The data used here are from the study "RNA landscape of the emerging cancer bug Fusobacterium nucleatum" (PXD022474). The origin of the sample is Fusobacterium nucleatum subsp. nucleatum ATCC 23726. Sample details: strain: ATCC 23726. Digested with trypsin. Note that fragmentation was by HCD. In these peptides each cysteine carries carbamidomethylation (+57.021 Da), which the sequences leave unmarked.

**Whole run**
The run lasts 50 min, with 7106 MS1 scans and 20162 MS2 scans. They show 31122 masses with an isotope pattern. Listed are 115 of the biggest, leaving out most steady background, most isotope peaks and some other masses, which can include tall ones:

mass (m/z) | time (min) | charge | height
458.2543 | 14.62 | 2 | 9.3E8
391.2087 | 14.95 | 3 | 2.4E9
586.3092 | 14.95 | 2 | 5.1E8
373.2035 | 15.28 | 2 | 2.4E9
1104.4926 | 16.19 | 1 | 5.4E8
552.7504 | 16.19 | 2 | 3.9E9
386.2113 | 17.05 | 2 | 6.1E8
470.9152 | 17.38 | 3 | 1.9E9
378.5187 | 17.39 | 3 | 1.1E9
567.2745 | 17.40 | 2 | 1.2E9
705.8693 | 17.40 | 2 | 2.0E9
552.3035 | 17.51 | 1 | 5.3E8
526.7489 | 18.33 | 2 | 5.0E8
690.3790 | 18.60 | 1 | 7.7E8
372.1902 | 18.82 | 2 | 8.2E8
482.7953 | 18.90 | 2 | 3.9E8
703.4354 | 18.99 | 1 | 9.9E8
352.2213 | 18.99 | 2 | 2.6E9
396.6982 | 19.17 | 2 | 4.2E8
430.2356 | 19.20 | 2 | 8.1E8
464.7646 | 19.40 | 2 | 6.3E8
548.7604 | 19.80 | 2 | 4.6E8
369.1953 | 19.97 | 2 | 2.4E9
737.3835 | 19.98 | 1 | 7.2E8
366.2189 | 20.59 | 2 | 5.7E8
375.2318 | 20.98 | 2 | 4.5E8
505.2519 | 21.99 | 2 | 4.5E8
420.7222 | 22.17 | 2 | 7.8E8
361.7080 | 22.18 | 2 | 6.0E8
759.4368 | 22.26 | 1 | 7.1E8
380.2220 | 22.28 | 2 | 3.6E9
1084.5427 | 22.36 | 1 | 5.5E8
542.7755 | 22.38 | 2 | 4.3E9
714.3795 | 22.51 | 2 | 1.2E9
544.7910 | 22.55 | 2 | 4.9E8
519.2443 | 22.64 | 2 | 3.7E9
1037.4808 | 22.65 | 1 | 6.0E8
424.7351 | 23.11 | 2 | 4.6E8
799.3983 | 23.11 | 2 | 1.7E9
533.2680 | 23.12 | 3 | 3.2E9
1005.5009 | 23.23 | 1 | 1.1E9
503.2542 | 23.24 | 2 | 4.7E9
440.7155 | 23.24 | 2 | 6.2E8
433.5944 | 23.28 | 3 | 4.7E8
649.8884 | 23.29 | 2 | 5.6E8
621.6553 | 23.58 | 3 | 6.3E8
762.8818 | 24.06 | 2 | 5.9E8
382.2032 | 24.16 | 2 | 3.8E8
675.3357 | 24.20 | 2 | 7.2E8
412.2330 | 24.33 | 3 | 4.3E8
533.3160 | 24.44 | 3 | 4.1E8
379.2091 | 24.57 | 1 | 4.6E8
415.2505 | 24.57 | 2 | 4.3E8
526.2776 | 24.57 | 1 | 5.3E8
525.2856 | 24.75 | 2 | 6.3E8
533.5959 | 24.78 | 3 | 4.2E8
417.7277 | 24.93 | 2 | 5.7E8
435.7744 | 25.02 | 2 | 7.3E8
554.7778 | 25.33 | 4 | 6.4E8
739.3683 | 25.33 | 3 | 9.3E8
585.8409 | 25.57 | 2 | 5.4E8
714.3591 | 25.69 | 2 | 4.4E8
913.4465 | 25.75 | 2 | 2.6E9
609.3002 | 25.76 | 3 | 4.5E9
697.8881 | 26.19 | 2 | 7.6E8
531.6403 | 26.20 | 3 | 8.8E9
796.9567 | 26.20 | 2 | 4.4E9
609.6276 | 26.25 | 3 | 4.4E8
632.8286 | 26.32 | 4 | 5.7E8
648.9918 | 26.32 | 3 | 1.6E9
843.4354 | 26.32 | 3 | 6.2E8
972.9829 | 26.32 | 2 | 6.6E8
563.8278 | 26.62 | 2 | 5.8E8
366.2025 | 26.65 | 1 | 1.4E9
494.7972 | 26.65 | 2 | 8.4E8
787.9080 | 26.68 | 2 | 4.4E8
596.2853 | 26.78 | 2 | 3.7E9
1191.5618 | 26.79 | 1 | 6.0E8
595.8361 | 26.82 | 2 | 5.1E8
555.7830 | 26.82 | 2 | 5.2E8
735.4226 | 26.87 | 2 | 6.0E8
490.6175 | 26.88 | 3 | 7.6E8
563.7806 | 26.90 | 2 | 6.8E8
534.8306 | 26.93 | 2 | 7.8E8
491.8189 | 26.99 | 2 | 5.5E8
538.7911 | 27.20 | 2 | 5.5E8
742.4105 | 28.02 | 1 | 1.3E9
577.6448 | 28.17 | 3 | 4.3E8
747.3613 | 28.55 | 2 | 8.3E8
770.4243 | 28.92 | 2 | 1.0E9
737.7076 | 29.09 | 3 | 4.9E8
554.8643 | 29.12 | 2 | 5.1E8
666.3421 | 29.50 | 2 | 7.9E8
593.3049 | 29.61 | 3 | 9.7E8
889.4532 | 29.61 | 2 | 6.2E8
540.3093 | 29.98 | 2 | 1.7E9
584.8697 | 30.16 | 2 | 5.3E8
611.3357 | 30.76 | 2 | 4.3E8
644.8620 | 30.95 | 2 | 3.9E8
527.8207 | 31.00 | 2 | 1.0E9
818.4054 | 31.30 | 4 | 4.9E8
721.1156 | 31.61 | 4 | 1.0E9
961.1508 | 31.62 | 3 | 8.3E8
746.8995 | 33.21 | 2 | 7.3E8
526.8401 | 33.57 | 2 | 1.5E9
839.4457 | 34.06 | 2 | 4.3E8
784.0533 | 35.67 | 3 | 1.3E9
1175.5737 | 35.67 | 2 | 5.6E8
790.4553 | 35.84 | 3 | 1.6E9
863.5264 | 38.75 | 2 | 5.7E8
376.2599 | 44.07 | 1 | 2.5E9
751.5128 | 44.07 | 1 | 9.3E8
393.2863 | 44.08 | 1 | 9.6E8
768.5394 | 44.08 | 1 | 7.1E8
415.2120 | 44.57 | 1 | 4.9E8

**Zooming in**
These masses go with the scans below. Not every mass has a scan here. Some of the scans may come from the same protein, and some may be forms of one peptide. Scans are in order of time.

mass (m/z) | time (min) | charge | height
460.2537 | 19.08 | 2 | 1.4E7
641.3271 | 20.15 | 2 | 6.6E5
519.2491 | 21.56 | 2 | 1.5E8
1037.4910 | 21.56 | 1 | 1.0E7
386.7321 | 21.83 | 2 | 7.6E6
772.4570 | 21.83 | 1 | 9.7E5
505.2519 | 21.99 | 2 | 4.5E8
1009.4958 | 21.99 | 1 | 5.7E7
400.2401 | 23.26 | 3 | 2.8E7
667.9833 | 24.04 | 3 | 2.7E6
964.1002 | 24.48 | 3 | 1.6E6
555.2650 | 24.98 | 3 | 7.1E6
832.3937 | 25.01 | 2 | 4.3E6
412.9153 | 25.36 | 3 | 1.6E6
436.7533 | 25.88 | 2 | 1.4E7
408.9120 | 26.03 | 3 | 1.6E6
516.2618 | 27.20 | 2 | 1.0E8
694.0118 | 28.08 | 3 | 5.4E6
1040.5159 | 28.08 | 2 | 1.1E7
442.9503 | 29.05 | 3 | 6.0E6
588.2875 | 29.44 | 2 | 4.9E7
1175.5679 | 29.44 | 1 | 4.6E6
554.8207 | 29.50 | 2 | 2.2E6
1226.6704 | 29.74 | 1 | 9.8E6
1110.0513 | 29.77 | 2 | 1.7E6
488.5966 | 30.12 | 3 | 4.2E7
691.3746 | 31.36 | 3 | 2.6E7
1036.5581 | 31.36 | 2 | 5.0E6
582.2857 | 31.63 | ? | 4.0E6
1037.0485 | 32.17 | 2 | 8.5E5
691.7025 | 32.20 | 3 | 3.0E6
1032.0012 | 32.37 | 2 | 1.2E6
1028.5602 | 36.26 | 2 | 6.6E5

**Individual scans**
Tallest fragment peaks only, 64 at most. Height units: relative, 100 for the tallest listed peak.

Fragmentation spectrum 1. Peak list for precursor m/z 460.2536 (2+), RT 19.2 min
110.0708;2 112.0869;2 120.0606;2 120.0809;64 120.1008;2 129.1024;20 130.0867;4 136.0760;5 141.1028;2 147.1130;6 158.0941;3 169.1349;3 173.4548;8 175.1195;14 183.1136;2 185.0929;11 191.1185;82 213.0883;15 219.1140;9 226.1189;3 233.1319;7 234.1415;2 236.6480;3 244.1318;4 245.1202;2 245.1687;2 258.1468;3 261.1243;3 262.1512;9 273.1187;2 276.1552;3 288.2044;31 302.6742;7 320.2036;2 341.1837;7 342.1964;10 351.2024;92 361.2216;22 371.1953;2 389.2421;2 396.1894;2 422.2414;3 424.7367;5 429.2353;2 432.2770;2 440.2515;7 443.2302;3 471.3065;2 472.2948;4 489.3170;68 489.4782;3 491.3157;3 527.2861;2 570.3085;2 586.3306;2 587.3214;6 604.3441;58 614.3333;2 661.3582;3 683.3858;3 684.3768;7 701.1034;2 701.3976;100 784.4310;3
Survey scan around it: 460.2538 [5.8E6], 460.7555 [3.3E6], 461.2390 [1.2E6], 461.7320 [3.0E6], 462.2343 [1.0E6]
Peaks accounted for: 175.1195 (y1 +R); 262.1512 (y2 +S); 361.2216 (y3 +V); 489.3170 (y4 +K); 604.3441 (y5 +D); 302.6742 (y5++); 701.3976 (y6 +P); 351.2024 (y6++); 424.7367 (y7++ +F); 219.1140 (b2 +AF); 158.0941 (y1-NH3); 471.3065 (y4-H2O); 472.2948 (y4-NH3); 236.6480 (y4-NH3++); 586.3306 (y5-H2O); 587.3214 (y5-NH3); 683.3858 (y6-H2O); 684.3768 (y6-NH3); 342.1964 (y6-H2O++); 191.1185 (a2); 185.0929 (int PD-CO); 213.0883 (int PD); 244.1318 (int DK); 341.1837 (int PDK); 440.2515 (int PDKV); 527.2861 (int PDKVS); 112.0869 (R-NH3 immonium); 120.0809 (F immonium)
Peptide call: AFPDKVSR 0.99
From: phosphoenolpyruvate--glycerone phosphotransferase (dhaK, D5RCT7)

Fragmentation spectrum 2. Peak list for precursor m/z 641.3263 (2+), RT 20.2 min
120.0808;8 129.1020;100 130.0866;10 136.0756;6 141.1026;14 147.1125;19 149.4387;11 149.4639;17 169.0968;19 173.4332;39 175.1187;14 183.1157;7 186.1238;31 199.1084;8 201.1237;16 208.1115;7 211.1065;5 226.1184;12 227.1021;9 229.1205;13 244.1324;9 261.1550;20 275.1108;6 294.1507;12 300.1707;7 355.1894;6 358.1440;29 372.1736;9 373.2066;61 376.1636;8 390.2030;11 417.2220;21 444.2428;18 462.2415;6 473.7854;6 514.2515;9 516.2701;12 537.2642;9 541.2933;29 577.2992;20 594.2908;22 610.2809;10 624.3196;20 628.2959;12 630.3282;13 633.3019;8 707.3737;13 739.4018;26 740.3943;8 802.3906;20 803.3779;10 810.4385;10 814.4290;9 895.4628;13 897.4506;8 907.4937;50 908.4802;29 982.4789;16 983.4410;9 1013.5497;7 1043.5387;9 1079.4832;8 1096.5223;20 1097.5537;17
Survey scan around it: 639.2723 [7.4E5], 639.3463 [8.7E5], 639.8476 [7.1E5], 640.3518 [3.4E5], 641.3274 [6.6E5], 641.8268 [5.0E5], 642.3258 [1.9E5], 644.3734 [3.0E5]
Peaks accounted for: 147.1125 (y1 +K); 261.1550 (y2 +N); 390.2030 (y3 +E); 537.2642 (y4 +F); 594.2908 (y5 +G); 707.3737 (y6 +L); 895.4628 (y8 +ST); 982.4789 (y9 +S); 1096.5223 (y10 +N); 186.1238 (b2 +GK); 300.1707 (b3 +N); 129.1020 (y1-H2O); 130.0866 (y1-NH3); 244.1324 (y2-NH3); 1079.4832 (y10-NH3); 169.0968 (b2-NH3); 120.0808 (F immonium)
Peptide call: GKNSSTLGFENK 0.99
From: Hep/Hag repeat protein (HMPREF0397_1721, D5RET6)

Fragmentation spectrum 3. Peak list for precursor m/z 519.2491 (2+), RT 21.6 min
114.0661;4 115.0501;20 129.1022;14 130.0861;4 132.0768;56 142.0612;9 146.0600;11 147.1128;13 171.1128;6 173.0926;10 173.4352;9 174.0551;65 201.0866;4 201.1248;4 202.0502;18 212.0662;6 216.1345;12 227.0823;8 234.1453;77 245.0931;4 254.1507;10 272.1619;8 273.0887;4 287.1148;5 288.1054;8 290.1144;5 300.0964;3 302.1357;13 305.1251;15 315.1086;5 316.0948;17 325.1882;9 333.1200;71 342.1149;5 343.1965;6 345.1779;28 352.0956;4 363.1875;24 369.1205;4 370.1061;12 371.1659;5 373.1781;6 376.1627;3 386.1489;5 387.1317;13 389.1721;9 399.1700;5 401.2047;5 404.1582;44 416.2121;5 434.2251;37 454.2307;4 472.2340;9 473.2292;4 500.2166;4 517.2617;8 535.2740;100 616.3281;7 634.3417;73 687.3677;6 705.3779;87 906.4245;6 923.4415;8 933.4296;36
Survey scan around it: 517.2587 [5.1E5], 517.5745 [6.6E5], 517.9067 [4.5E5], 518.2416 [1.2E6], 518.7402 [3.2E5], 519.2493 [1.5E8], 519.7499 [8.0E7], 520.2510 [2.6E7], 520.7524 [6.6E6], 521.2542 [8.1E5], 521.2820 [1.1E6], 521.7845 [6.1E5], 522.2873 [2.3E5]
Peaks accounted for: 147.1128 (y1 +K); 234.1453 (y2 +S); 363.1875 (y3 +E); 434.2251 (y4 +A); 535.2740 (y5 +T); 634.3417 (y6 +V); 705.3779 (y7 +A); 923.4415 (y8 +W[Dioxidation]); 333.1200 (b2 +NW[Dioxidation]); 404.1582 (b3 +A); 129.1022 (y1-H2O); 130.0861 (y1-NH3); 216.1345 (y2-H2O); 345.1779 (y3-H2O); 416.2121 (y4-H2O); 517.2617 (y5-H2O); 616.3281 (y6-H2O); 687.3677 (y7-H2O); 906.4245 (y8-NH3); 315.1086 (b2-H2O); 316.0948 (b2-NH3); 386.1489 (b3-H2O); 387.1317 (b3-NH3); 305.1251 (a2); 376.1627 (a3); 171.1128 (int AV); 173.0926 (int TA); 201.0866 (int AE); 201.1248 (int VT); 254.1507 (int AVT-H2O); 272.1619 (int AVT); 290.1144 (int W[Dioxidation]A); 302.1357 (int TAE); 343.1965 (int AVTA); 401.2047 (int VTAE)
Peptide call: NW[Dioxidation]AVTAESK 0.90
From: Major outer membrane protein (HMPREF0397_1003, D5RCR8)

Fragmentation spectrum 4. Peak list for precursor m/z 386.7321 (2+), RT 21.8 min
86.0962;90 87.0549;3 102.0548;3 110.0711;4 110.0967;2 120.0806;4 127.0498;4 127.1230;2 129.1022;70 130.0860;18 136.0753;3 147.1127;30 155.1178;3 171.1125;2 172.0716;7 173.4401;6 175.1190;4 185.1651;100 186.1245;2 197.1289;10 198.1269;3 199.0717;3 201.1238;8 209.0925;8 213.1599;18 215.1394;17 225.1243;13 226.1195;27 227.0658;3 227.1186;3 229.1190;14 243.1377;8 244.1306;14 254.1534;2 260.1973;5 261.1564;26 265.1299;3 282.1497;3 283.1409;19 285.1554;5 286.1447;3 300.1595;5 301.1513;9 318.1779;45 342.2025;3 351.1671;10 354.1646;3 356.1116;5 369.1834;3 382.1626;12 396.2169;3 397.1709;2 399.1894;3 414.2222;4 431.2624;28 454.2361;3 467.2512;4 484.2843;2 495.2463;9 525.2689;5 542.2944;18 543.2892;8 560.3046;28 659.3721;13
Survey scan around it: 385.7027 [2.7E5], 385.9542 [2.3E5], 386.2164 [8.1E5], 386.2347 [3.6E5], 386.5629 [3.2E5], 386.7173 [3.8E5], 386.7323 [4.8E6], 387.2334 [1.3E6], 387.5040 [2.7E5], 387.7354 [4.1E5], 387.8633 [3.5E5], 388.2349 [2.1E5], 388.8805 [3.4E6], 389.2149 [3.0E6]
Peaks accounted for: 147.1127 (y1 +K); 261.1564 (y2 +N); 318.1779 (y3 +G); 431.2624 (y4 +L); 560.3046 (y5 +E); 659.3721 (y6 +V); 213.1599 (b2 +LV); 342.2025 (b3 +E); 129.1022 (y1-H2O); 130.0860 (y1-NH3); 244.1306 (y2-NH3); 301.1513 (y3-NH3); 542.2944 (y5-H2O); 185.1651 (a2); 171.1125 (int LG); 172.0716 (int GN); 201.1238 (int VE-CO); 229.1190 (int VE); 285.1554 (int LGN); 86.0962 (L/I immonium); 87.0549 (N immonium); 102.0548 (E immonium)
Peptide call: LVELGNK 0.99
From: phosphoenolpyruvate--glycerone phosphotransferase (dhaK, D5RCT7)

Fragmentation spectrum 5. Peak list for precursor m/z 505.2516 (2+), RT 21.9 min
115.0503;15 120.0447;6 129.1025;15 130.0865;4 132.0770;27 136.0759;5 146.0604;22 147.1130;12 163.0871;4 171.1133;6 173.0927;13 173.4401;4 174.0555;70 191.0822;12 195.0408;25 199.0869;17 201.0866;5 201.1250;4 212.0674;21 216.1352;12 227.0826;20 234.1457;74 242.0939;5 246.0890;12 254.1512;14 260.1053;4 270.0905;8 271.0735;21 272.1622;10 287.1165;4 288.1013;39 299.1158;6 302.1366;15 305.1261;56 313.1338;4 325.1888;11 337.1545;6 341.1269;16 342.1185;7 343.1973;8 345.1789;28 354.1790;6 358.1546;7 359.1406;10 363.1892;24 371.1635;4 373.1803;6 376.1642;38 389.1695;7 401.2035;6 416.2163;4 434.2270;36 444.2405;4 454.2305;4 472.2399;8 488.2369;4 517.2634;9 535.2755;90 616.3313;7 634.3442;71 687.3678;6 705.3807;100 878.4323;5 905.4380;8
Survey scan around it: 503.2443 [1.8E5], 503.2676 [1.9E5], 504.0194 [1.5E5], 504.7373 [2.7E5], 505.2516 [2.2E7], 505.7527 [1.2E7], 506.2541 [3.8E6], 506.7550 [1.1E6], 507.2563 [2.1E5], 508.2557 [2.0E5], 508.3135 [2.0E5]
Compared with scan 3, this peptide measures about 28.00 Da lighter. Recurring here: scan 3's y1, y2, y3, y4, y5, y6 and y7. Shifted by that mass: that scan's b2 to 305.1261, b3 to 376.1642.
Peaks accounted for: 147.1130 (y1 +K); 234.1457 (y2 +S); 363.1892 (y3 +E); 434.2270 (y4 +A); 535.2755 (y5 +T); 634.3442 (y6 +V); 705.3807 (y7 +A); 305.1261 (b2 +NW[Trp->Kynurenin]); 376.1642 (b3 +A); 129.1025 (y1-H2O); 130.0865 (y1-NH3); 216.1352 (y2-H2O); 345.1789 (y3-H2O); 416.2163 (y4-H2O); 517.2634 (y5-H2O); 616.3313 (y6-H2O); 687.3678 (y7-H2O); 878.4323 (y8-NH3); 287.1165 (b2-H2O); 288.1013 (b2-NH3); 358.1546 (b3-H2O); 359.1406 (b3-NH3); 171.1133 (int AV); 173.0927 (int TA); 201.0866 (int AE); 201.1250 (int VT); 254.1512 (int AVT-H2O); 272.1622 (int AVT); 302.1366 (int TAE); 343.1973 (int AVTA); 389.1695 (int TAES); 401.2035 (int VTAE)
Peptide call: NW[Trp->Kynurenin]AVTAESK 0.90
From: Major outer membrane protein (HMPREF0397_1003, D5RCR8)

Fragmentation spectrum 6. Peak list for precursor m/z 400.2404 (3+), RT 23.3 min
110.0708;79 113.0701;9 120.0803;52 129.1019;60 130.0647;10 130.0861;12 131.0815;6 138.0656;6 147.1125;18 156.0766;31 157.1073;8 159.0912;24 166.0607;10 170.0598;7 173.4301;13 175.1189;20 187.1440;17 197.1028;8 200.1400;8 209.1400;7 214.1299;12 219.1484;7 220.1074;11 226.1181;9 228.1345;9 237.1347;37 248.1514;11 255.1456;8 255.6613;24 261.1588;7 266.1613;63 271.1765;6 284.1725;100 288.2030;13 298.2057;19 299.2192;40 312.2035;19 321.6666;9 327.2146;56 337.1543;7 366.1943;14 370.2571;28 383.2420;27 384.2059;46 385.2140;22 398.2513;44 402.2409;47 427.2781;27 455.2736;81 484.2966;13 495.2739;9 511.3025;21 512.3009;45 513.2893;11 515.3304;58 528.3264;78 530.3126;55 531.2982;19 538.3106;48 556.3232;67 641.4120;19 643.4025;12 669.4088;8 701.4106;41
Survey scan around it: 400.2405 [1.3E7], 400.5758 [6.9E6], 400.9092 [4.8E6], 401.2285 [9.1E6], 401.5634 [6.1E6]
Peaks accounted for: 147.1125 (y1 +K); 284.1725 (y2 +H); 383.2420 (y3 +V); 530.3126 (y4 +F); 643.4025 (y5 +I); 214.1299 (b2 +RG); 327.2146 (b3 +I); 398.2513 (b4 +A); 455.2736 (b5 +G); 556.3232 (b6 +T); 669.4088 (b7 +I); 129.1019 (y1-H2O); 130.0861 (y1-NH3); 266.1613 (y2-H2O); 512.3009 (y4-H2O); 513.2893 (y4-NH3); 484.2966 (y9-H2O++); 197.1028 (b2-NH3); 538.3106 (b6-H2O); 299.2192 (a3); 370.2571 (a4); 427.2781 (a5); 528.3264 (a6); 641.4120 (a7); 209.1400 (int VH-CO); 237.1347 (int VH); 261.1588 (int IF); 384.2059 (int FVH); 110.0708 (H immonium); 120.0803 (F immonium)
Peptide call: RGIAGTIFVHK 0.99
From: phosphoenolpyruvate--glycerone phosphotransferase (dhaK, D5RCT7)

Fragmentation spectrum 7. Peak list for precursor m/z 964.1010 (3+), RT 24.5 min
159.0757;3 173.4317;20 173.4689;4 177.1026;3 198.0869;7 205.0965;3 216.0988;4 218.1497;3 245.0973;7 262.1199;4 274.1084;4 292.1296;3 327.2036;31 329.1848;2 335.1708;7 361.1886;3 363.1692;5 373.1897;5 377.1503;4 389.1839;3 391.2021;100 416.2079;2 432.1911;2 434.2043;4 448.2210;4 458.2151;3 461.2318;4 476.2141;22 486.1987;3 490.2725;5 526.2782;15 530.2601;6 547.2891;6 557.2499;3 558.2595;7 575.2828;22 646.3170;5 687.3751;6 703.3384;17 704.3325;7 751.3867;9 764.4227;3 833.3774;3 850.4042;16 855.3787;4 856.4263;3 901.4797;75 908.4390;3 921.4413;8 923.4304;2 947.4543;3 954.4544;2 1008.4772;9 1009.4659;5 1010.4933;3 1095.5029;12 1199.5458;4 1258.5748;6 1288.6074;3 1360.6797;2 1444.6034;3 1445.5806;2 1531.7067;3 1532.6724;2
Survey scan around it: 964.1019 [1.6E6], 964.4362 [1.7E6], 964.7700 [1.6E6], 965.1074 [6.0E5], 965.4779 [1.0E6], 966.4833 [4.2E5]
Peaks accounted for: 218.1497 (y2 +AK); 461.2318 (y4 +NE); 575.2828 (y5 +N); 646.3170 (y6 +A); 703.3384 (y7 +G); 850.4042 (y8 +F); 921.4413 (y9 +A); 1008.4772 (y10 +S); 1095.5029 (y11 +S); 1258.5748 (y12 +Y); 159.0757 (b2 +AS); 216.0988 (b3 +G); 363.1692 (b4 +F); 434.2043 (b5 +A); 1288.6074 (b14); 329.1848 (y3-H2O); 558.2595 (y5-NH3); 833.3774 (y8-NH3); 198.0869 (b3-H2O); 954.4544 (b11-H2O); 335.1708 (a4); 292.1296 (int SGF)
Peptide call: ASGFASSAVGHTNTASGEYSSAFGANNEAK 0.99
From: Hep/Hag repeat protein (HMPREF0397_1721, D5RET6)

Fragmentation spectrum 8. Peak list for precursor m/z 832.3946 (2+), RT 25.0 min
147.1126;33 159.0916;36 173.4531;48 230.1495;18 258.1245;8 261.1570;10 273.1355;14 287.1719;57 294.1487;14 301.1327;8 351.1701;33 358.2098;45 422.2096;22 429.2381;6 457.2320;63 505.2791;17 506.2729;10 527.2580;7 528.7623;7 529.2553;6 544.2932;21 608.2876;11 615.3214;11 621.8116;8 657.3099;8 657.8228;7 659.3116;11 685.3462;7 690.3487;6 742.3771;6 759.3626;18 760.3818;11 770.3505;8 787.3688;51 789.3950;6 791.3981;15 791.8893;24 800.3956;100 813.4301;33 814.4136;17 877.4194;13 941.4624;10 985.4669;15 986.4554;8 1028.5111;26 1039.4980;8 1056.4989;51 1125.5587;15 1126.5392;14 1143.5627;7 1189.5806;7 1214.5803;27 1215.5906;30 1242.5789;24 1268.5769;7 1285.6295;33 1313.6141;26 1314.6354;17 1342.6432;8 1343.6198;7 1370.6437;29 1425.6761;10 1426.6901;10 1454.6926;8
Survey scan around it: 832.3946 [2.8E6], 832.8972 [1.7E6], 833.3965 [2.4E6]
Peaks accounted for: 147.1126 (y1 +K); 294.1487 (y2 +M[Oxidation]); 351.1701 (y3 +G); 422.2096 (y4 +A); 608.2876 (y5 +W); 877.4194 (y8 +PTA); 301.1327 (b2 +NW); 457.2320 (b3 +R); 659.3116 (b4 +W[Oxidation]); 787.3688 (b5 +Q); 985.4669 (b7 +PT); 1056.4989 (b8 +A); 528.7623 (b8++); 1242.5789 (b9 +W); 1313.6141 (b10 +A); 657.3099 (b10++); 1370.6437 (b11 +G); 230.1495 (y2-CH4SO); 287.1719 (y3-CH4SO); 358.2098 (y4-CH4SO); 544.2932 (y5-CH4SO); 813.4301 (y8-CH4SO); 1143.5627 (y10-CH4SO); 770.3505 (b5-NH3); 273.1355 (a2); 429.2381 (a3); 1028.5111 (a8); 1214.5803 (a9); 1285.6295 (a10); 1342.6432 (a11); 800.3956 (p-CH4SO++); 159.0916 (W immonium); 1215.5906 (a9 iso1)
Peptide call: NWRW[Oxidation]QPTAWAGM[Oxidation]K 0.90
From: Major outer membrane protein (HMPREF0397_1003, D5RCR8)

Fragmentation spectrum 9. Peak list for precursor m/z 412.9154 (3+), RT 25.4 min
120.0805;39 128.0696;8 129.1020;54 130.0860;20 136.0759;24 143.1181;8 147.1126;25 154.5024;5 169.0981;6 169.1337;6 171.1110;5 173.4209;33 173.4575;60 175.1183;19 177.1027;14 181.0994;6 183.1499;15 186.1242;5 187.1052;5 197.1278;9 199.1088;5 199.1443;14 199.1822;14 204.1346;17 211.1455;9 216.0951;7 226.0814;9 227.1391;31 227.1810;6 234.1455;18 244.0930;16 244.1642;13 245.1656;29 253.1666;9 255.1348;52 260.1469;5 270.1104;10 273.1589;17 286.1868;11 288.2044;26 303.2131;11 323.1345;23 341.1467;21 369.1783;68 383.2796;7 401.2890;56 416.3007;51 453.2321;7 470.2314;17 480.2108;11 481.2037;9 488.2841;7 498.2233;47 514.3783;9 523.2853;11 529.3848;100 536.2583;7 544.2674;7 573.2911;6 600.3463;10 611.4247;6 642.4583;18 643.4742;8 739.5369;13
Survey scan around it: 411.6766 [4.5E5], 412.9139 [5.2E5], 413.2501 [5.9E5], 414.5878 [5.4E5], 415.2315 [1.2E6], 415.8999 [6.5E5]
Peaks accounted for: 147.1126 (y1 +K); 303.2131 (y2 +R); 416.3007 (y3 +I); 529.3848 (y4 +I); 642.4583 (y5 +I); 255.1348 (b2 +[Delta:H(2)C(2)]-VE); 369.1783 (b3 +N); 498.2233 (b4 +E); 129.1020 (y1-H2O); 130.0860 (y1-NH3); 286.1868 (y2-NH3); 480.2108 (b4-H2O); 227.1391 (a2); 323.1345 (int NEP-H2O); 341.1467 (int NEP); 383.2796 (int IIR)
Peptide call: [Delta:H(2)C(2)]-VENEPIIIRK 0.90
From: phosphoenolpyruvate--glycerone phosphotransferase (dhaK, D5RCT7)

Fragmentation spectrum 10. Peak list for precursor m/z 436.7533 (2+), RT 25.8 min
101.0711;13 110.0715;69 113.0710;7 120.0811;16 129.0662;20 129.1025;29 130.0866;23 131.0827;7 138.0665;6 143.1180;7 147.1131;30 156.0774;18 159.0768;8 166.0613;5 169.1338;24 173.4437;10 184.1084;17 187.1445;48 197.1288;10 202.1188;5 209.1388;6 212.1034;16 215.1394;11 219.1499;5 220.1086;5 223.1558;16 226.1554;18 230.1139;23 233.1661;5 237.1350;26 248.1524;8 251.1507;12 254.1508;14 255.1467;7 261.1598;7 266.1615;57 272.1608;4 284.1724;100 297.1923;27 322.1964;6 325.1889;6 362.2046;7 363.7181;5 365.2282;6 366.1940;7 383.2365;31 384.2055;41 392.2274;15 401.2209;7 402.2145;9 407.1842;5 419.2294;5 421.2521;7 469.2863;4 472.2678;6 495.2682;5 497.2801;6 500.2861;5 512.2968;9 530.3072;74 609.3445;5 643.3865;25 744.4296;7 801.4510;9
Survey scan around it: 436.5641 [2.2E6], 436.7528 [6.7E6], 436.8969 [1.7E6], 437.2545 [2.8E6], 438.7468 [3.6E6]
Against scan 6, the neutral mass is about 326.21 Da lighter. Shared peaks include scan 6's y1, y2, y3 and y4. Moved by the same mass: scan 6's b5 to 129.0662 (b2 here), b6 to 230.1139 (b3 here).
Peaks accounted for: 147.1131 (y1 +K); 284.1724 (y2 +H); 383.2365 (y3 +V); 530.3072 (y4 +F); 643.3865 (y5 +I); 322.1964 (y5++); 744.4296 (y6 +T); 801.4510 (y7 +G); 129.0662 (b2 +AG); 230.1139 (b3 +T); 129.1025 (y1-H2O); 130.0866 (y1-NH3); 266.1615 (y2-H2O); 365.2282 (y3-H2O); 512.2968 (y4-H2O); 363.7181 (y6-H2O++); 392.2274 (y7-H2O++); 212.1034 (b3-H2O); 325.1889 (b4-H2O); 101.0711 (a2); 202.1188 (a3); 159.0768 (int GT); 187.1445 (int TI-CO); 197.1288 (int TI-H2O); 209.1388 (int VH-CO); 215.1394 (int TI); 237.1350 (int VH); 254.1508 (int GTI-H2O); 261.1598 (int IF); 272.1608 (int GTI); 362.2046 (int TIF); 419.2294 (int GTIF); 110.0715 (H immonium); 120.0811 (F immonium)
Peptide call: AGTIFVHK 0.99
From: phosphoenolpyruvate--glycerone phosphotransferase (dhaK, D5RCT7)

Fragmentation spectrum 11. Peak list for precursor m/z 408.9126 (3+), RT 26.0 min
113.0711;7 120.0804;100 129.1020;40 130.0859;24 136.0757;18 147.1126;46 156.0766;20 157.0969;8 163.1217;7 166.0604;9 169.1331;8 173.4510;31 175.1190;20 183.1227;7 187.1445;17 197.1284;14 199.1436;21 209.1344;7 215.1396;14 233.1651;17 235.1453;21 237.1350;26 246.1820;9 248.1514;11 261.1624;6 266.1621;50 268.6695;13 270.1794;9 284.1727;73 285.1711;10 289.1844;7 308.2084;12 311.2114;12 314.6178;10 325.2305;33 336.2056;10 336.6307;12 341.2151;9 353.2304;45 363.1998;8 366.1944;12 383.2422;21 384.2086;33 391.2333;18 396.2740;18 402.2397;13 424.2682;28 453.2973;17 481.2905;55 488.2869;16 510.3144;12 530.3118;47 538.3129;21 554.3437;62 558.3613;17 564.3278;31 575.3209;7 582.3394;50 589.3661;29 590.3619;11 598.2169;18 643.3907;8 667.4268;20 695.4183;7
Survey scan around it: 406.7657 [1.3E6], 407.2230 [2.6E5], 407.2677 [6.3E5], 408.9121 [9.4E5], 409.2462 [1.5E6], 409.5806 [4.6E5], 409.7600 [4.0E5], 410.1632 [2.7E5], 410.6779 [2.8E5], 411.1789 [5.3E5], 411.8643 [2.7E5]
Compared with scan 6, the neutral mass is about 26.02 Da heavier. Recurring here: scan 6's y1, y2, y3, y4 and y5. Shifted by that mass: that scan's b3 to 353.2304, b4 to 424.2682, b5 to 481.2905, b6 to 582.3394, b7 to 695.4183.
Peaks accounted for: 147.1126 (y1 +K); 284.1727 (y2 +H); 383.2422 (y3 +V); 530.3118 (y4 +F); 643.3907 (y5 +I); 183.1227 (b1 +[Delta:H(2)C(2)]-R); 353.2304 (b3 +GI); 424.2682 (b4 +A); 481.2905 (b5 +G); 582.3394 (b6 +T); 695.4183 (b7 +I); 129.1020 (y1-H2O); 130.0859 (y1-NH3); 266.1621 (y2-H2O); 336.2056 (b3-NH3); 564.3278 (b6-H2O); 325.2305 (a3); 396.2740 (a4); 453.2973 (a5); 554.3437 (a6); 667.4268 (a7); 187.1445 (int TI-CO); 197.1284 (int TI-H2O); 215.1396 (int TI); 233.1651 (int IF-CO); 237.1350 (int VH); 261.1624 (int IF); 120.0804 (F immonium)
Peptide call: [Delta:H(2)C(2)]-RGIAGTIFVHK 0.80
From: phosphoenolpyruvate--glycerone phosphotransferase (dhaK, D5RCT7), if the peptide is right

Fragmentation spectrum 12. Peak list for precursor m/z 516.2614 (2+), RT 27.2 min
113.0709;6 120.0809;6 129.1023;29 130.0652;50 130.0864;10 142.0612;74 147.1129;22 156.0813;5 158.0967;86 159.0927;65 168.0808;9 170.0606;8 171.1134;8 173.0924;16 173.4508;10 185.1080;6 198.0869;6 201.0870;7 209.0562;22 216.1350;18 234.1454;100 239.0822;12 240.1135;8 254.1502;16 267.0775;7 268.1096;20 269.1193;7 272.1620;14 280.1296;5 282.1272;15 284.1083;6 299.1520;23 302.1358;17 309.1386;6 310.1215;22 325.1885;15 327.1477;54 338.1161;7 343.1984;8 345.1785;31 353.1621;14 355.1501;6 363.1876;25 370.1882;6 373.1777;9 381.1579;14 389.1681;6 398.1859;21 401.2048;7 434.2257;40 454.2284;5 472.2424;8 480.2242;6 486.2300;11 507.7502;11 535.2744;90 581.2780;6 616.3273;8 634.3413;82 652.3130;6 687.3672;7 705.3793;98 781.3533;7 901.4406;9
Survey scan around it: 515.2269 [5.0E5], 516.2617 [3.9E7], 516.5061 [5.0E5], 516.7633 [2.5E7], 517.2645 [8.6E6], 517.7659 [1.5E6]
Peaks accounted for: no ion series assigned
Peptide call: not identified

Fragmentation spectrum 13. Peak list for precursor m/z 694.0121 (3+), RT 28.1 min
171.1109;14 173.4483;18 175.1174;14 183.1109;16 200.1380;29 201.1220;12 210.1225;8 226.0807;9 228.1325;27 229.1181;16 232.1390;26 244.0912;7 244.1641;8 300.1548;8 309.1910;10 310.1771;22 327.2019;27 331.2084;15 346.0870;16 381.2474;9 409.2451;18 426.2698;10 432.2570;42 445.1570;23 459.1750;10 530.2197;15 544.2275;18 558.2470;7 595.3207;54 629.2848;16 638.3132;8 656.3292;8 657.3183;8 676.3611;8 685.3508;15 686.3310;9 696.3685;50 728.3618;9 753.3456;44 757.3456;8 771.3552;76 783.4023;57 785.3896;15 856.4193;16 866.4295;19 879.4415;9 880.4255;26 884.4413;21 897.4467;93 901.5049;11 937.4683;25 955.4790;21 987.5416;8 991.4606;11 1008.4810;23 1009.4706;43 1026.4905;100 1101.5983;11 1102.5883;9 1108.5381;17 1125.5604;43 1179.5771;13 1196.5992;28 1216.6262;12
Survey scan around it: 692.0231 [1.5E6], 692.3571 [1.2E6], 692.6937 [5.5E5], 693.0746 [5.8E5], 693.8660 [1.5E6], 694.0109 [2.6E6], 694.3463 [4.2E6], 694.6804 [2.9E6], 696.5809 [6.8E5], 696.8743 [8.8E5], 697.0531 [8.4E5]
Peaks accounted for: 175.1174 (y1 +R); 232.1390 (y2 +G); 331.2084 (y3 +V); 432.2570 (y4 +T); 595.3207 (y5 +Y); 696.3685 (y6 +T); 783.4023 (y7 +S); 897.4467 (y8 +N); 1026.4905 (y9 +E); 1125.5604 (y10 +V); 1196.5992 (y11 +A); 228.1325 (b2 +QV); 327.2019 (b3 +V); 426.2698 (b4 +V); 656.3292 (b6 +DD); 771.3552 (b7 +D); 884.4413 (b8 +I); 955.4790 (b9 +A); 879.4415 (y8-H2O); 880.4255 (y8-NH3); 1008.4810 (y9-H2O); 1009.4706 (y9-NH3); 1108.5381 (y10-NH3); 1179.5771 (y11-NH3); 210.1225 (b2-H2O); 309.1910 (b3-H2O); 310.1771 (b3-NH3); 409.2451 (b4-NH3); 638.3132 (b6-H2O); 753.3456 (b7-H2O); 866.4295 (b8-H2O); 937.4683 (b9-H2O); 200.1380 (a2); 201.1220 (int TV); 226.0807 (int EN-H2O); 229.1181 (int DI); 244.0912 (int EN); 300.1548 (int DIA); 346.0870 (int DDD); 445.1570 (int VDDD); 459.1750 (int DDDI)
Peptide call: QVVVDDDIAVENSTYTVGR 0.99
From: phosphoenolpyruvate--glycerone phosphotransferase (dhaK, D5RCT7)

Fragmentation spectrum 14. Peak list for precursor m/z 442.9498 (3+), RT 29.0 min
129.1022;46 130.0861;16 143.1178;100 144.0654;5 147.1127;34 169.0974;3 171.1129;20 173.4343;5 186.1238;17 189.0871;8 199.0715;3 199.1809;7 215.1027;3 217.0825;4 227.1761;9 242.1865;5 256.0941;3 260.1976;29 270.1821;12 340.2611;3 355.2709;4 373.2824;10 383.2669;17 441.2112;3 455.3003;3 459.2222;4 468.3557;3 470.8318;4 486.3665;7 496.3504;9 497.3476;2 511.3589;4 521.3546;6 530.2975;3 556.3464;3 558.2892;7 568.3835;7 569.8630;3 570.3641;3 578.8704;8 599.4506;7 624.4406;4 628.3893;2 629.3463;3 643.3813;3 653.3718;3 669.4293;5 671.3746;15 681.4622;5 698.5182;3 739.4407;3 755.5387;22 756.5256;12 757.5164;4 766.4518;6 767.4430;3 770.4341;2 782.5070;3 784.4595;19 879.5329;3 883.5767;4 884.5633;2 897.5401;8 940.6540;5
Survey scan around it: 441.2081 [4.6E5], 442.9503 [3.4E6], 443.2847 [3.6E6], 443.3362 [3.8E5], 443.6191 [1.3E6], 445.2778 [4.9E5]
Peaks accounted for: 147.1127 (y1 +K); 260.1976 (y2 +I); 373.2824 (y3 +I); 486.3665 (y4 +L); 599.4506 (y5 +L); 698.5182 (y6 +V); 755.5387 (y7 +G); 940.6540 (y9 +GK); 470.8318 (y9++); 521.3546 (y10++ +T); 578.8704 (y11++ +D); 171.1129 (b2 +AV); 129.1022 (y1-H2O); 130.0861 (y1-NH3); 242.1865 (y2-H2O); 355.2709 (y3-H2O); 468.3557 (y4-H2O); 569.8630 (y11-H2O++); 143.1178 (a2); 186.1238 (int GK); 189.0871 (int DT-CO); 199.0715 (int DT-H2O); 199.1809 (int LL-CO); 215.1027 (int VD); 217.0825 (int DT); 227.1761 (int LL); 270.1821 (int GVL); 340.2611 (int LLI); 383.2669 (int GVLL); 570.3641 (y11-H2O++ iso1)
Peptide call: AVDTGKGVLLIIK 0.99
From: phosphoenolpyruvate--glycerone phosphotransferase (dhaK, D5RCT7)

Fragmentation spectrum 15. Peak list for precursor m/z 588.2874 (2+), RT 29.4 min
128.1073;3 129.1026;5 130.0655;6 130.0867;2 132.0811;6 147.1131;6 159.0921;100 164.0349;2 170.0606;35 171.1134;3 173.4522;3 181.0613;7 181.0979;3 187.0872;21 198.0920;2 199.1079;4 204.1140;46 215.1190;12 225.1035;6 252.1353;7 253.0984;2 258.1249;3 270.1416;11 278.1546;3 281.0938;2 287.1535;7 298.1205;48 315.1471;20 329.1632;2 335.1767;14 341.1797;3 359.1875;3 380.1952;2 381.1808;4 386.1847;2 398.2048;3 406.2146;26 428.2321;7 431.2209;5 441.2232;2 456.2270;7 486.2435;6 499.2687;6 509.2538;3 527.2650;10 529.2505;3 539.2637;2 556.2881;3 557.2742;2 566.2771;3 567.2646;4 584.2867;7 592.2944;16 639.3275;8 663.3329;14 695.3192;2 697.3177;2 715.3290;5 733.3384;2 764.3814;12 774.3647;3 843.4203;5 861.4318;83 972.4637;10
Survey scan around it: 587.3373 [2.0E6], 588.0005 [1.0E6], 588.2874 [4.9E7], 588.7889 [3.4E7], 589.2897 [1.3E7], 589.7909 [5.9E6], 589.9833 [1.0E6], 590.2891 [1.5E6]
Peaks accounted for: 147.1131 (y1 +K); 278.1546 (y2 +M); 335.1767 (y3 +G); 406.2146 (y4 +A); 592.2944 (y5 +W); 663.3329 (y6 +A); 764.3814 (y7 +T); 861.4318 (y8 +P); 431.2209 (y8++); 315.1471 (b2 +WQ); 584.2867 (b5 +PTA); 129.1026 (y1-H2O); 130.0867 (y1-NH3); 843.4203 (y8-H2O); 972.4637 (y9-NH3); 486.2435 (y9-H2O++); 298.1205 (b2-NH3); 566.2771 (b5-H2O); 567.2646 (b5-NH3); 287.1535 (a2); 556.2881 (a5); 171.1134 (int PT-CO); 181.0979 (int PT-H2O); 199.1079 (int PT); 258.1249 (int AW); 329.1632 (int AWA); 386.1847 (int AWAG); 398.2048 (int QPTA); 456.2270 (int PTAW); 527.2650 (int PTAWA); 159.0921 (W immonium)
Peptide call: WQPTAWAGMK 0.99
From: Major outer membrane protein (HMPREF0397_1003, D5RCR8)

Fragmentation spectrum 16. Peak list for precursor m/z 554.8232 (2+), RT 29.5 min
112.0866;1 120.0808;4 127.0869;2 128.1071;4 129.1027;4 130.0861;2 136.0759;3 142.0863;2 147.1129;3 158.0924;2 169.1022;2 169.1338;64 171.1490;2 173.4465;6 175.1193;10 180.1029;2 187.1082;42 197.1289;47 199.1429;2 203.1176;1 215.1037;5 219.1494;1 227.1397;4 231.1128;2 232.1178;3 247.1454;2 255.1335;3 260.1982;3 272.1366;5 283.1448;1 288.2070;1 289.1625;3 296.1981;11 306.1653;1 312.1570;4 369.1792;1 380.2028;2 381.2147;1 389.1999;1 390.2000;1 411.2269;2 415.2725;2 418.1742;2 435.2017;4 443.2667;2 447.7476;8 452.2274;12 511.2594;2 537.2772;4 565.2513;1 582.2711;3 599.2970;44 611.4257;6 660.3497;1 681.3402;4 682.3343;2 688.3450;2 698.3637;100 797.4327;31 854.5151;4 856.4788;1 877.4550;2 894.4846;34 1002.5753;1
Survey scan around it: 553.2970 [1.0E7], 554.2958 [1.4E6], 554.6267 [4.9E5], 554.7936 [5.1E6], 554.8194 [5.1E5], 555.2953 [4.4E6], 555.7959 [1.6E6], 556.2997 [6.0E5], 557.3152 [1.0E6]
Peaks accounted for: 175.1193 (y1 +R); 288.2070 (y2 +I); 611.4257 (y5 +PII); 854.5151 (y7 +NE); 255.1335 (b2 +[Delta:H(2)C(2)]-VE); 369.1792 (b3 +N); 158.0924 (y1-NH3); 227.1397 (a2); 112.0866 (R-NH3 immonium)
Peptide call: [Delta:H(2)C(2)]-VENEPIIIR 0.40
From: phosphoenolpyruvate--glycerone phosphotransferase (dhaK, D5RCT7), if the peptide is right

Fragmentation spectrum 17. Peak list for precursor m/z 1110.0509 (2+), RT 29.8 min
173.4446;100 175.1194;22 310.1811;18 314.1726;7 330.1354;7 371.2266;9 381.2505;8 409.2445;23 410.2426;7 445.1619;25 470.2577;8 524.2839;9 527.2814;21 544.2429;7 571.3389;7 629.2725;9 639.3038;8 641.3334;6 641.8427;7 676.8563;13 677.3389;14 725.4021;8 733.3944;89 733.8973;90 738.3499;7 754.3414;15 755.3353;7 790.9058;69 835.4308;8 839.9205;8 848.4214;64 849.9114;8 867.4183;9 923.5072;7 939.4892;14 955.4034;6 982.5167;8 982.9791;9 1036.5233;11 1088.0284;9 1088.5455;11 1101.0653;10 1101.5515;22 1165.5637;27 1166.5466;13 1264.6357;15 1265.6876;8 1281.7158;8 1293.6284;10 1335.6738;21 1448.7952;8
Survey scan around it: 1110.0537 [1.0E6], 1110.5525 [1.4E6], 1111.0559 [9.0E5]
Peaks accounted for: 175.1194 (y1 +R); 939.4892 (y8); 641.3334 (y11++ +VEN); 676.8563 (y12++ +A); 733.3944 (y13++ +I); 790.9058 (y14++ +D); 848.4214 (y15++ +D); 310.1811 (b3 +[Gln->pyro-Glu]-QVV); 409.2445 (b4 +V); 639.3038 (b6 +DD); 867.4183 (b8 +DI); 1166.5466 (b11 +AVE); 571.3389 (y5-NH3); 835.4308 (y7-NH3); 1036.5233 (y9-NH3); 1165.5637 (y10-NH3); 1264.6357 (y11-NH3); 1335.6738 (y12-NH3); 839.9205 (y15-NH3++); 381.2505 (a4); 1101.0653 (p-H2O++); 1101.5515 (p-NH3++); 314.1726 (int VVD); 733.8973 (y13++ iso1)
Peptide call: [Gln->pyro-Glu]-QVVVDDDIAVENSTYTVGRR 0.99
From: phosphoenolpyruvate--glycerone phosphotransferase (dhaK, D5RCT7)

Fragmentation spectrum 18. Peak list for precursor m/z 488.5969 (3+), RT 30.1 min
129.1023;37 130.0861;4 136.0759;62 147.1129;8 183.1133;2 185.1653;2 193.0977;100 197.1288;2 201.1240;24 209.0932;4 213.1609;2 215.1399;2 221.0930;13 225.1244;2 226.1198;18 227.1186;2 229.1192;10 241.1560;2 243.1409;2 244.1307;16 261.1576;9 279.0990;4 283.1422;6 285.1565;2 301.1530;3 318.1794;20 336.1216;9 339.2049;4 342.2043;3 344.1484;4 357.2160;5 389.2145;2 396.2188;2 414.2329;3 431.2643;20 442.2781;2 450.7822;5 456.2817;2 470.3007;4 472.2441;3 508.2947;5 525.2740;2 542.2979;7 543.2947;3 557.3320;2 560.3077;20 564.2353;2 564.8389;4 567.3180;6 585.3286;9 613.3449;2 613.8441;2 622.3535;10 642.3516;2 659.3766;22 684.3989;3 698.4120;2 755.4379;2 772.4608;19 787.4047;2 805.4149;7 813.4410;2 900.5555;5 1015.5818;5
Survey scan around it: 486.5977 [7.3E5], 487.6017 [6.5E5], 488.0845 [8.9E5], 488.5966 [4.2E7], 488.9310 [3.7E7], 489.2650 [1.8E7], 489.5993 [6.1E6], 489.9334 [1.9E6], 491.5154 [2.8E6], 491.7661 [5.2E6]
Against scan 4, this peptide measures about 691.32 Da heavier. Shared peaks include scan 4's y1, y2, y3, y4, y5 and y6.
Peaks accounted for: 147.1129 (y1 +K); 261.1576 (y2 +N); 318.1794 (y3 +G); 431.2643 (y4 +L); 560.3077 (y5 +E); 659.3766 (y6 +V); 772.4608 (y7 +L); 900.5555 (y8 +K); 450.7822 (y8++); 1015.5818 (y9 +D); 508.2947 (y9++); 564.8389 (y10++ +L); 622.3535 (y11++ +D); 221.0930 (b2 +GY); 336.1216 (b3 +D); 564.2353 (b5 +LD); 805.4149 (b7 +KL); 129.1023 (y1-H2O); 130.0861 (y1-NH3); 244.1307 (y2-NH3); 301.1530 (y3-NH3); 414.2329 (y4-NH3); 542.2979 (y5-H2O); 642.3516 (y6-NH3); 755.4379 (y7-NH3); 613.3449 (y11-H2O++); 613.8441 (y11-NH3++); 787.4047 (b7-H2O); 193.0977 (a2); 185.1653 (int LV-CO); 201.1240 (int DL-CO); 213.1609 (int LV); 229.1192 (int DL); 279.0990 (int YD); 285.1565 (int LGN); 342.2043 (int LVE); 344.1484 (int DLD); 357.2160 (int LDK); 456.2817 (int DKLV); 470.3007 (int LDKL); 472.2441 (int DLDK); 136.0759 (Y immonium)
Peptide call: GYDLDKLVELGNK 0.99
From: phosphoenolpyruvate--glycerone phosphotransferase (dhaK, D5RCT7)

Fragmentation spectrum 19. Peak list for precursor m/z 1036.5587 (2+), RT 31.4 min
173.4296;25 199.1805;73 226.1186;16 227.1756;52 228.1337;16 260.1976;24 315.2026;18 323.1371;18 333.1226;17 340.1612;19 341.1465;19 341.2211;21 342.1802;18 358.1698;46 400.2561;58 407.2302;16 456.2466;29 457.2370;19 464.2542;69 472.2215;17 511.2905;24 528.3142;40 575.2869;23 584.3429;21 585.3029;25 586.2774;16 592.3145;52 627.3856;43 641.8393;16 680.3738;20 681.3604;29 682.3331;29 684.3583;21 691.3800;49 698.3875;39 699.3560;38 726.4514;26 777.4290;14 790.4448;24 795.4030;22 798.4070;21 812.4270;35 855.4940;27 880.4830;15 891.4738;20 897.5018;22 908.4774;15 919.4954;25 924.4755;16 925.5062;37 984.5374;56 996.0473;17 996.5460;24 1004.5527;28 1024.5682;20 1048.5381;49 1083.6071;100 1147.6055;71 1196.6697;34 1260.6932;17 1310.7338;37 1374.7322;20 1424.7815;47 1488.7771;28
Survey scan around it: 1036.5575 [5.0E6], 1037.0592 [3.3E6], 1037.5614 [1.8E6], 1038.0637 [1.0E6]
Peaks accounted for: 260.1976 (y2 +IK); 407.2302 (y3 +M[Oxidation]); 464.2542 (y4 +G); 592.3145 (y5 +Q); 691.3800 (y6 +V); 790.4448 (y7 +V); 919.4954 (y8 +E); 1048.5381 (y9 +E); 1147.6055 (y10 +V); 1260.6932 (y11 +I); 1374.7322 (y12 +N); 1488.7771 (y13 +N); 227.1756 (b2 +LI); 341.2211 (b3 +N); 456.2466 (b4 +D); 584.3429 (b5 +K); 698.3875 (b6 +N); 812.4270 (b7 +N); 925.5062 (b8 +I); 641.8393 (b11++ +VEE); 400.2561 (y4-CH4SO); 528.3142 (y5-CH4SO); 575.2869 (y5-NH3); 627.3856 (y6-CH4SO); 726.4514 (y7-CH4SO); 855.4940 (y8-CH4SO); 984.5374 (y9-CH4SO); 1083.6071 (y10-CH4SO); 1310.7338 (y12-CH4SO); 1424.7815 (y13-CH4SO); 680.3738 (b6-H2O); 681.3604 (b6-NH3); 795.4030 (b7-NH3); 908.4774 (b8-NH3); 199.1805 (a2); 228.1337 (int IN); 333.1226 (int QGM[Oxidation]); 342.1802 (int NNI)
Peptide call: LINDKNNIVEEVVQGM[Oxidation]IK 0.99
From: phosphoenolpyruvate--glycerone phosphotransferase (dhaK, D5RCT7)

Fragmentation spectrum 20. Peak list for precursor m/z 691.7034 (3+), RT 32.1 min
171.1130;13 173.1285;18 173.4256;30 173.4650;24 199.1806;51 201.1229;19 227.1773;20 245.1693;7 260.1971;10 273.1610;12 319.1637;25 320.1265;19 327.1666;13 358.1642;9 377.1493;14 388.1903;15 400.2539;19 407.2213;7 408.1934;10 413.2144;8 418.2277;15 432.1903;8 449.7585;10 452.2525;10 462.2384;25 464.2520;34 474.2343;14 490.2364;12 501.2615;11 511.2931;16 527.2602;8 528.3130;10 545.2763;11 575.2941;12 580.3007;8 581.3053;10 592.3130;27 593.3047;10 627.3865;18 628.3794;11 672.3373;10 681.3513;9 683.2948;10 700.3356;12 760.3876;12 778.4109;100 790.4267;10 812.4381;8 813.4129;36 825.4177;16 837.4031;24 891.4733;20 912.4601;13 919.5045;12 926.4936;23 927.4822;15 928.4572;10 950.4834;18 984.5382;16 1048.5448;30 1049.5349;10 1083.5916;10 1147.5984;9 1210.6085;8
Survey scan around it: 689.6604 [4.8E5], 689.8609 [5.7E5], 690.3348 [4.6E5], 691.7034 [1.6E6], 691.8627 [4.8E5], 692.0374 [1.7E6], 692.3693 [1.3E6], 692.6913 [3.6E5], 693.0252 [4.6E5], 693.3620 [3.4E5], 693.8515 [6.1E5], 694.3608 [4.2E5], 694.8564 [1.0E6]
Peaks accounted for: 260.1971 (y2 +IK); 464.2520 (y4 +GM[Oxidation]); 592.3130 (y5 +Q); 919.5045 (y8 +EVV); 1048.5448 (y9 +E); 1147.5984 (y10 +V); 227.1773 (b2 +LI); 813.4129 (b7); 926.4936 (b8 +I); 400.2539 (y4-CH4SO); 528.3130 (y5-CH4SO); 575.2941 (y5-NH3); 627.3865 (y6-CH4SO); 984.5382 (y9-CH4SO); 681.3513 (b6-NH3); 825.4177 (b15-NH3++); 199.1806 (a2); 358.1642 (int VEE); 432.1903 (int VQGM[Oxidation])
Peptide call: LINDKNN[Deamidated]IVEEVVQGM[Oxidation]IK 0.45; else LINDKN[Deamidated]NIVEEVVQGM[Oxidation]IK 0.30; else LIN[Deamidated]DKNNIVEEVVQGM[Oxidation]IK 0.15
The peaks do not settle the modification site.
From: phosphoenolpyruvate--glycerone phosphotransferase (dhaK, D5RCT7)

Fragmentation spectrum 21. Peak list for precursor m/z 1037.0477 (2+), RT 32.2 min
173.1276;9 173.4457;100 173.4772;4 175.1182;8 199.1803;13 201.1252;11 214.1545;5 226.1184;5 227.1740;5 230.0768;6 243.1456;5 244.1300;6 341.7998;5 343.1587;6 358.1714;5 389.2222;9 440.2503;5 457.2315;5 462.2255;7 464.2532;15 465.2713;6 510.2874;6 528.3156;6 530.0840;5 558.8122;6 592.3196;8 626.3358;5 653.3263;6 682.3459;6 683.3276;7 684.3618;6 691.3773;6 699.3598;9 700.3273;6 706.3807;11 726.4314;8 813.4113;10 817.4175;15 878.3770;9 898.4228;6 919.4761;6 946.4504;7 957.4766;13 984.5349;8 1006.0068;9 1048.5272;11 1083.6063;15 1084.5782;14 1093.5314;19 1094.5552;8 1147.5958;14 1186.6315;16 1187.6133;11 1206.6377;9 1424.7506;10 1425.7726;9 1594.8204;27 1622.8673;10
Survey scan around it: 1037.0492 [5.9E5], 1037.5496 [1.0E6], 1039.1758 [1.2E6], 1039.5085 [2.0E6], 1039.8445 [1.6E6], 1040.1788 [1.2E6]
Against scan 19, this peptide measures about 0.98 Da heavier. Recurring here: that scan's b2, y4, y5, y6, y8, y9 and y10. Shifted by that mass: that scan's b4 to 457.2315, b6 to 699.3598, b7 to 813.4113.
Peaks accounted for: 464.2532 (y4); 592.3196 (y5 +Q); 691.3773 (y6 +V); 919.4761 (y8 +EV); 1048.5272 (y9 +E); 1147.5958 (y10 +V); 227.1740 (b2 +LI); 457.2315 (b4 +N[Deamidated]D); 699.3598 (b6 +KN); 813.4113 (b7 +N); 389.2222 (y3-H2O); 984.5349 (y9-CH4SO); 682.3459 (b6-NH3); 199.1803 (a2)
Peptide call: LIN[Deamidated]DKNNIVEEVVQGM[Oxidation]IK 0.80; else LINDKN[Deamidated]NIVEEVVQGM[Oxidation]IK 0.10
The peaks do not settle the modification site.
From: phosphoenolpyruvate--glycerone phosphotransferase (dhaK, D5RCT7)

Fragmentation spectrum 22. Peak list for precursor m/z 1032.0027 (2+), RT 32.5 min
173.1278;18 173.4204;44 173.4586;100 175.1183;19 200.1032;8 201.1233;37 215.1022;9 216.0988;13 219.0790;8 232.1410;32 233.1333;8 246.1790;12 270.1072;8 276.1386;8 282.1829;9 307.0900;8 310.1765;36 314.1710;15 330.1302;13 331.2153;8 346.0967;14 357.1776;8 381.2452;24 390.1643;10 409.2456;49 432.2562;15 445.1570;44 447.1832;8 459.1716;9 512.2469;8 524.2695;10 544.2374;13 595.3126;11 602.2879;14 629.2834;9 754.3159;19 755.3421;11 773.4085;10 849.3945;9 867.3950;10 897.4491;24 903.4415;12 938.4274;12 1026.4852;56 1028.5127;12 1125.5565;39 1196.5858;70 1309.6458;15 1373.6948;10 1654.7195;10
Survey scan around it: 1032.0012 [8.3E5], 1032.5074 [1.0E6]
Relative to scan 13, the neutral mass is about 17.02 Da lighter. The peaks in common include that scan's y2, y3, y4, y5, y8, y9, y10 and y11. Moved by the same mass: scan 13's b3 to 310.1765, b4 to 409.2456, b7 to 754.3159.
Peaks accounted for: 175.1183 (y1 +R); 232.1410 (y2 +G); 331.2153 (y3 +V); 432.2562 (y4 +T); 595.3126 (y5 +Y); 897.4491 (y8 +NST); 1026.4852 (y9 +E); 1125.5565 (y10 +V); 1196.5858 (y11 +A); 310.1765 (b3 +[Gln->pyro-Glu]-QVV); 409.2456 (b4 +V); 524.2695 (b5 +D); 754.3159 (b7 +DD); 867.3950 (b8 +I); 849.3945 (b8-H2O); 282.1829 (a3); 173.1278 (int TV-CO); 201.1233 (int TV); 215.1022 (int VD); 314.1710 (int VVD); 330.1302 (int VDD); 445.1570 (int VDDD); 459.1716 (int DDDI)
Peptide call: [Gln->pyro-Glu]-QVVVDDDIAVENSTYTVGR 0.99
From: phosphoenolpyruvate--glycerone phosphotransferase (dhaK, D5RCT7)

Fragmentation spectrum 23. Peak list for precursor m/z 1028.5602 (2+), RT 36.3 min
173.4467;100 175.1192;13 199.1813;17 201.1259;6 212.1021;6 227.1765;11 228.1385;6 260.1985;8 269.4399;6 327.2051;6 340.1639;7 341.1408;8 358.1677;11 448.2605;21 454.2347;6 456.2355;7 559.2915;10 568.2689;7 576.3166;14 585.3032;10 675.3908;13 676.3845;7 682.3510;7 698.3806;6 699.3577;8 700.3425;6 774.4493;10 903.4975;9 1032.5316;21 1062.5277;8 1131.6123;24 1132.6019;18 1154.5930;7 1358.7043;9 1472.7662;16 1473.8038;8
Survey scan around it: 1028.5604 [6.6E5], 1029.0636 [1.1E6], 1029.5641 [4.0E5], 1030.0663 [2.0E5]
Against scan 19, the neutral mass is about 16.00 Da lighter. Shared peaks include that scan's b2, b6 and y2. Shifted by that mass: scan 19's y4 to 448.2605, y5 to 576.3166, y6 to 675.3908, y7 to 774.4493, y8 to 903.4975.
Peaks accounted for: 260.1985 (y2 +IK); 448.2605 (y4 +GM); 576.3166 (y5 +Q); 675.3908 (y6 +V); 774.4493 (y7 +V); 903.4975 (y8 +E); 1032.5316 (y9 +E); 1131.6123 (y10 +V); 1472.7662 (y13 +NNI); 227.1765 (b2 +LI); 698.3806 (b6); 559.2915 (y5-NH3); 682.3510 (b12-H2O++); 199.1813 (a2); 327.2051 (int NIV)
Peptide call: LINDKNNIVEEVVQGMIK 0.99
From: phosphoenolpyruvate--glycerone phosphotransferase (dhaK, D5RCT7)

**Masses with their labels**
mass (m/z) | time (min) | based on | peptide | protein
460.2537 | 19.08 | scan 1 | AFPDKVSR | dhaK
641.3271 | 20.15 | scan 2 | GKNSSTLGFENK | Hep/Hag repeat protein (D5RET6)
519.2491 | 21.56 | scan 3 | NW[Dioxidation]AVTAESK | Major outer membrane protein (D5RCR8)
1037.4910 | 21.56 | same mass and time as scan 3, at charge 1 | NW[Dioxidation]AVTAESK | Major outer membrane protein (D5RCR8)
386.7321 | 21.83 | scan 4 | LVELGNK | dhaK
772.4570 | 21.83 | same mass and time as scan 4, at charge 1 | LVELGNK | dhaK
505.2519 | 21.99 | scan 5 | NW[Trp->Kynurenin]AVTAESK | Major outer membrane protein (D5RCR8)
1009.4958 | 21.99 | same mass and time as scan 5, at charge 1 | NW[Trp->Kynurenin]AVTAESK | Major outer membrane protein (D5RCR8)
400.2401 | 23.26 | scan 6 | RGIAGTIFVHK | dhaK
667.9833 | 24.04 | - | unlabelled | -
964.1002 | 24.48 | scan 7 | ASGFASSAVGHTNTASGEYSSAFGANNEAK | Hep/Hag repeat protein (D5RET6)
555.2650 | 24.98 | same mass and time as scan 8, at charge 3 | NWRW[Oxidation]QPTAWAGM[Oxidation]K | Major outer membrane protein (D5RCR8)
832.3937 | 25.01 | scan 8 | NWRW[Oxidation]QPTAWAGM[Oxidation]K | Major outer membrane protein (D5RCR8)
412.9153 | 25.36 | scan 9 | [Delta:H(2)C(2)]-VENEPIIIRK | dhaK
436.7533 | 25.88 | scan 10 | AGTIFVHK | dhaK
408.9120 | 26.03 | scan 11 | [Delta:H(2)C(2)]-RGIAGTIFVHK (uncertain) | dhaK, if the peptide is right
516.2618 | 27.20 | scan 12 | unlabelled | -
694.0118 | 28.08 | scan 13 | QVVVDDDIAVENSTYTVGR | dhaK
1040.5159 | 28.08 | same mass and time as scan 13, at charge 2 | QVVVDDDIAVENSTYTVGR | dhaK
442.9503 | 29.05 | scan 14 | AVDTGKGVLLIIK | dhaK
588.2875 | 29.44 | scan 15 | WQPTAWAGMK | Major outer membrane protein (D5RCR8)
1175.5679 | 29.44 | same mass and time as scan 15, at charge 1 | WQPTAWAGMK | Major outer membrane protein (D5RCR8)
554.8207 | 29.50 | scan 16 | [Delta:H(2)C(2)]-VENEPIIIR (only a guess) | dhaK, if the peptide is right
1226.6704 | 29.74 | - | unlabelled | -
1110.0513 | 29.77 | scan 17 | [Gln->pyro-Glu]-QVVVDDDIAVENSTYTVGRR | dhaK
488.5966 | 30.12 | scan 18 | GYDLDKLVELGNK | dhaK
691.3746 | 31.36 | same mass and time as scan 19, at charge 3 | LINDKNNIVEEVVQGM[Oxidation]IK | dhaK
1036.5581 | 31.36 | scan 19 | LINDKNNIVEEVVQGM[Oxidation]IK | dhaK
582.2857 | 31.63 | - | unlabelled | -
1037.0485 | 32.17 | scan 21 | LIN[Deamidated]DKNNIVEEVVQGM[Oxidation]IK (site uncertain) | dhaK
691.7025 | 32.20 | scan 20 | LINDKNN[Deamidated]IVEEVVQGM[Oxidation]IK (site uncertain) | dhaK
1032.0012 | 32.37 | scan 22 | [Gln->pyro-Glu]-QVVVDDDIAVENSTYTVGR | dhaK
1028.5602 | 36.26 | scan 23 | LINDKNNIVEEVVQGMIK | dhaK

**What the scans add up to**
- Scans 1, 4, 6, 9, 10, 13, 14, 17, 18, 19, 20, 21, 22 and 23: 10 peptides of phosphoenolpyruvate--glycerone phosphotransferase (dhaK, D5RCT7). These scans cover residues 4-39, 92-104, 129-158 and 167-179 of its 328 residues. Scans 11 and 16 may belong here too.
- Scans 2 and 7: 2 peptides of Hep/Hag repeat protein (HMPREF0397_1721, D5RET6). These scans cover residues 102-143 of its 456 residues.
- Scans 3, 5, 8 and 15: 3 peptides of Major outer membrane protein (HMPREF0397_1003, D5RCR8). These scans cover residues 342-350 and 353-365 of its 368 residues.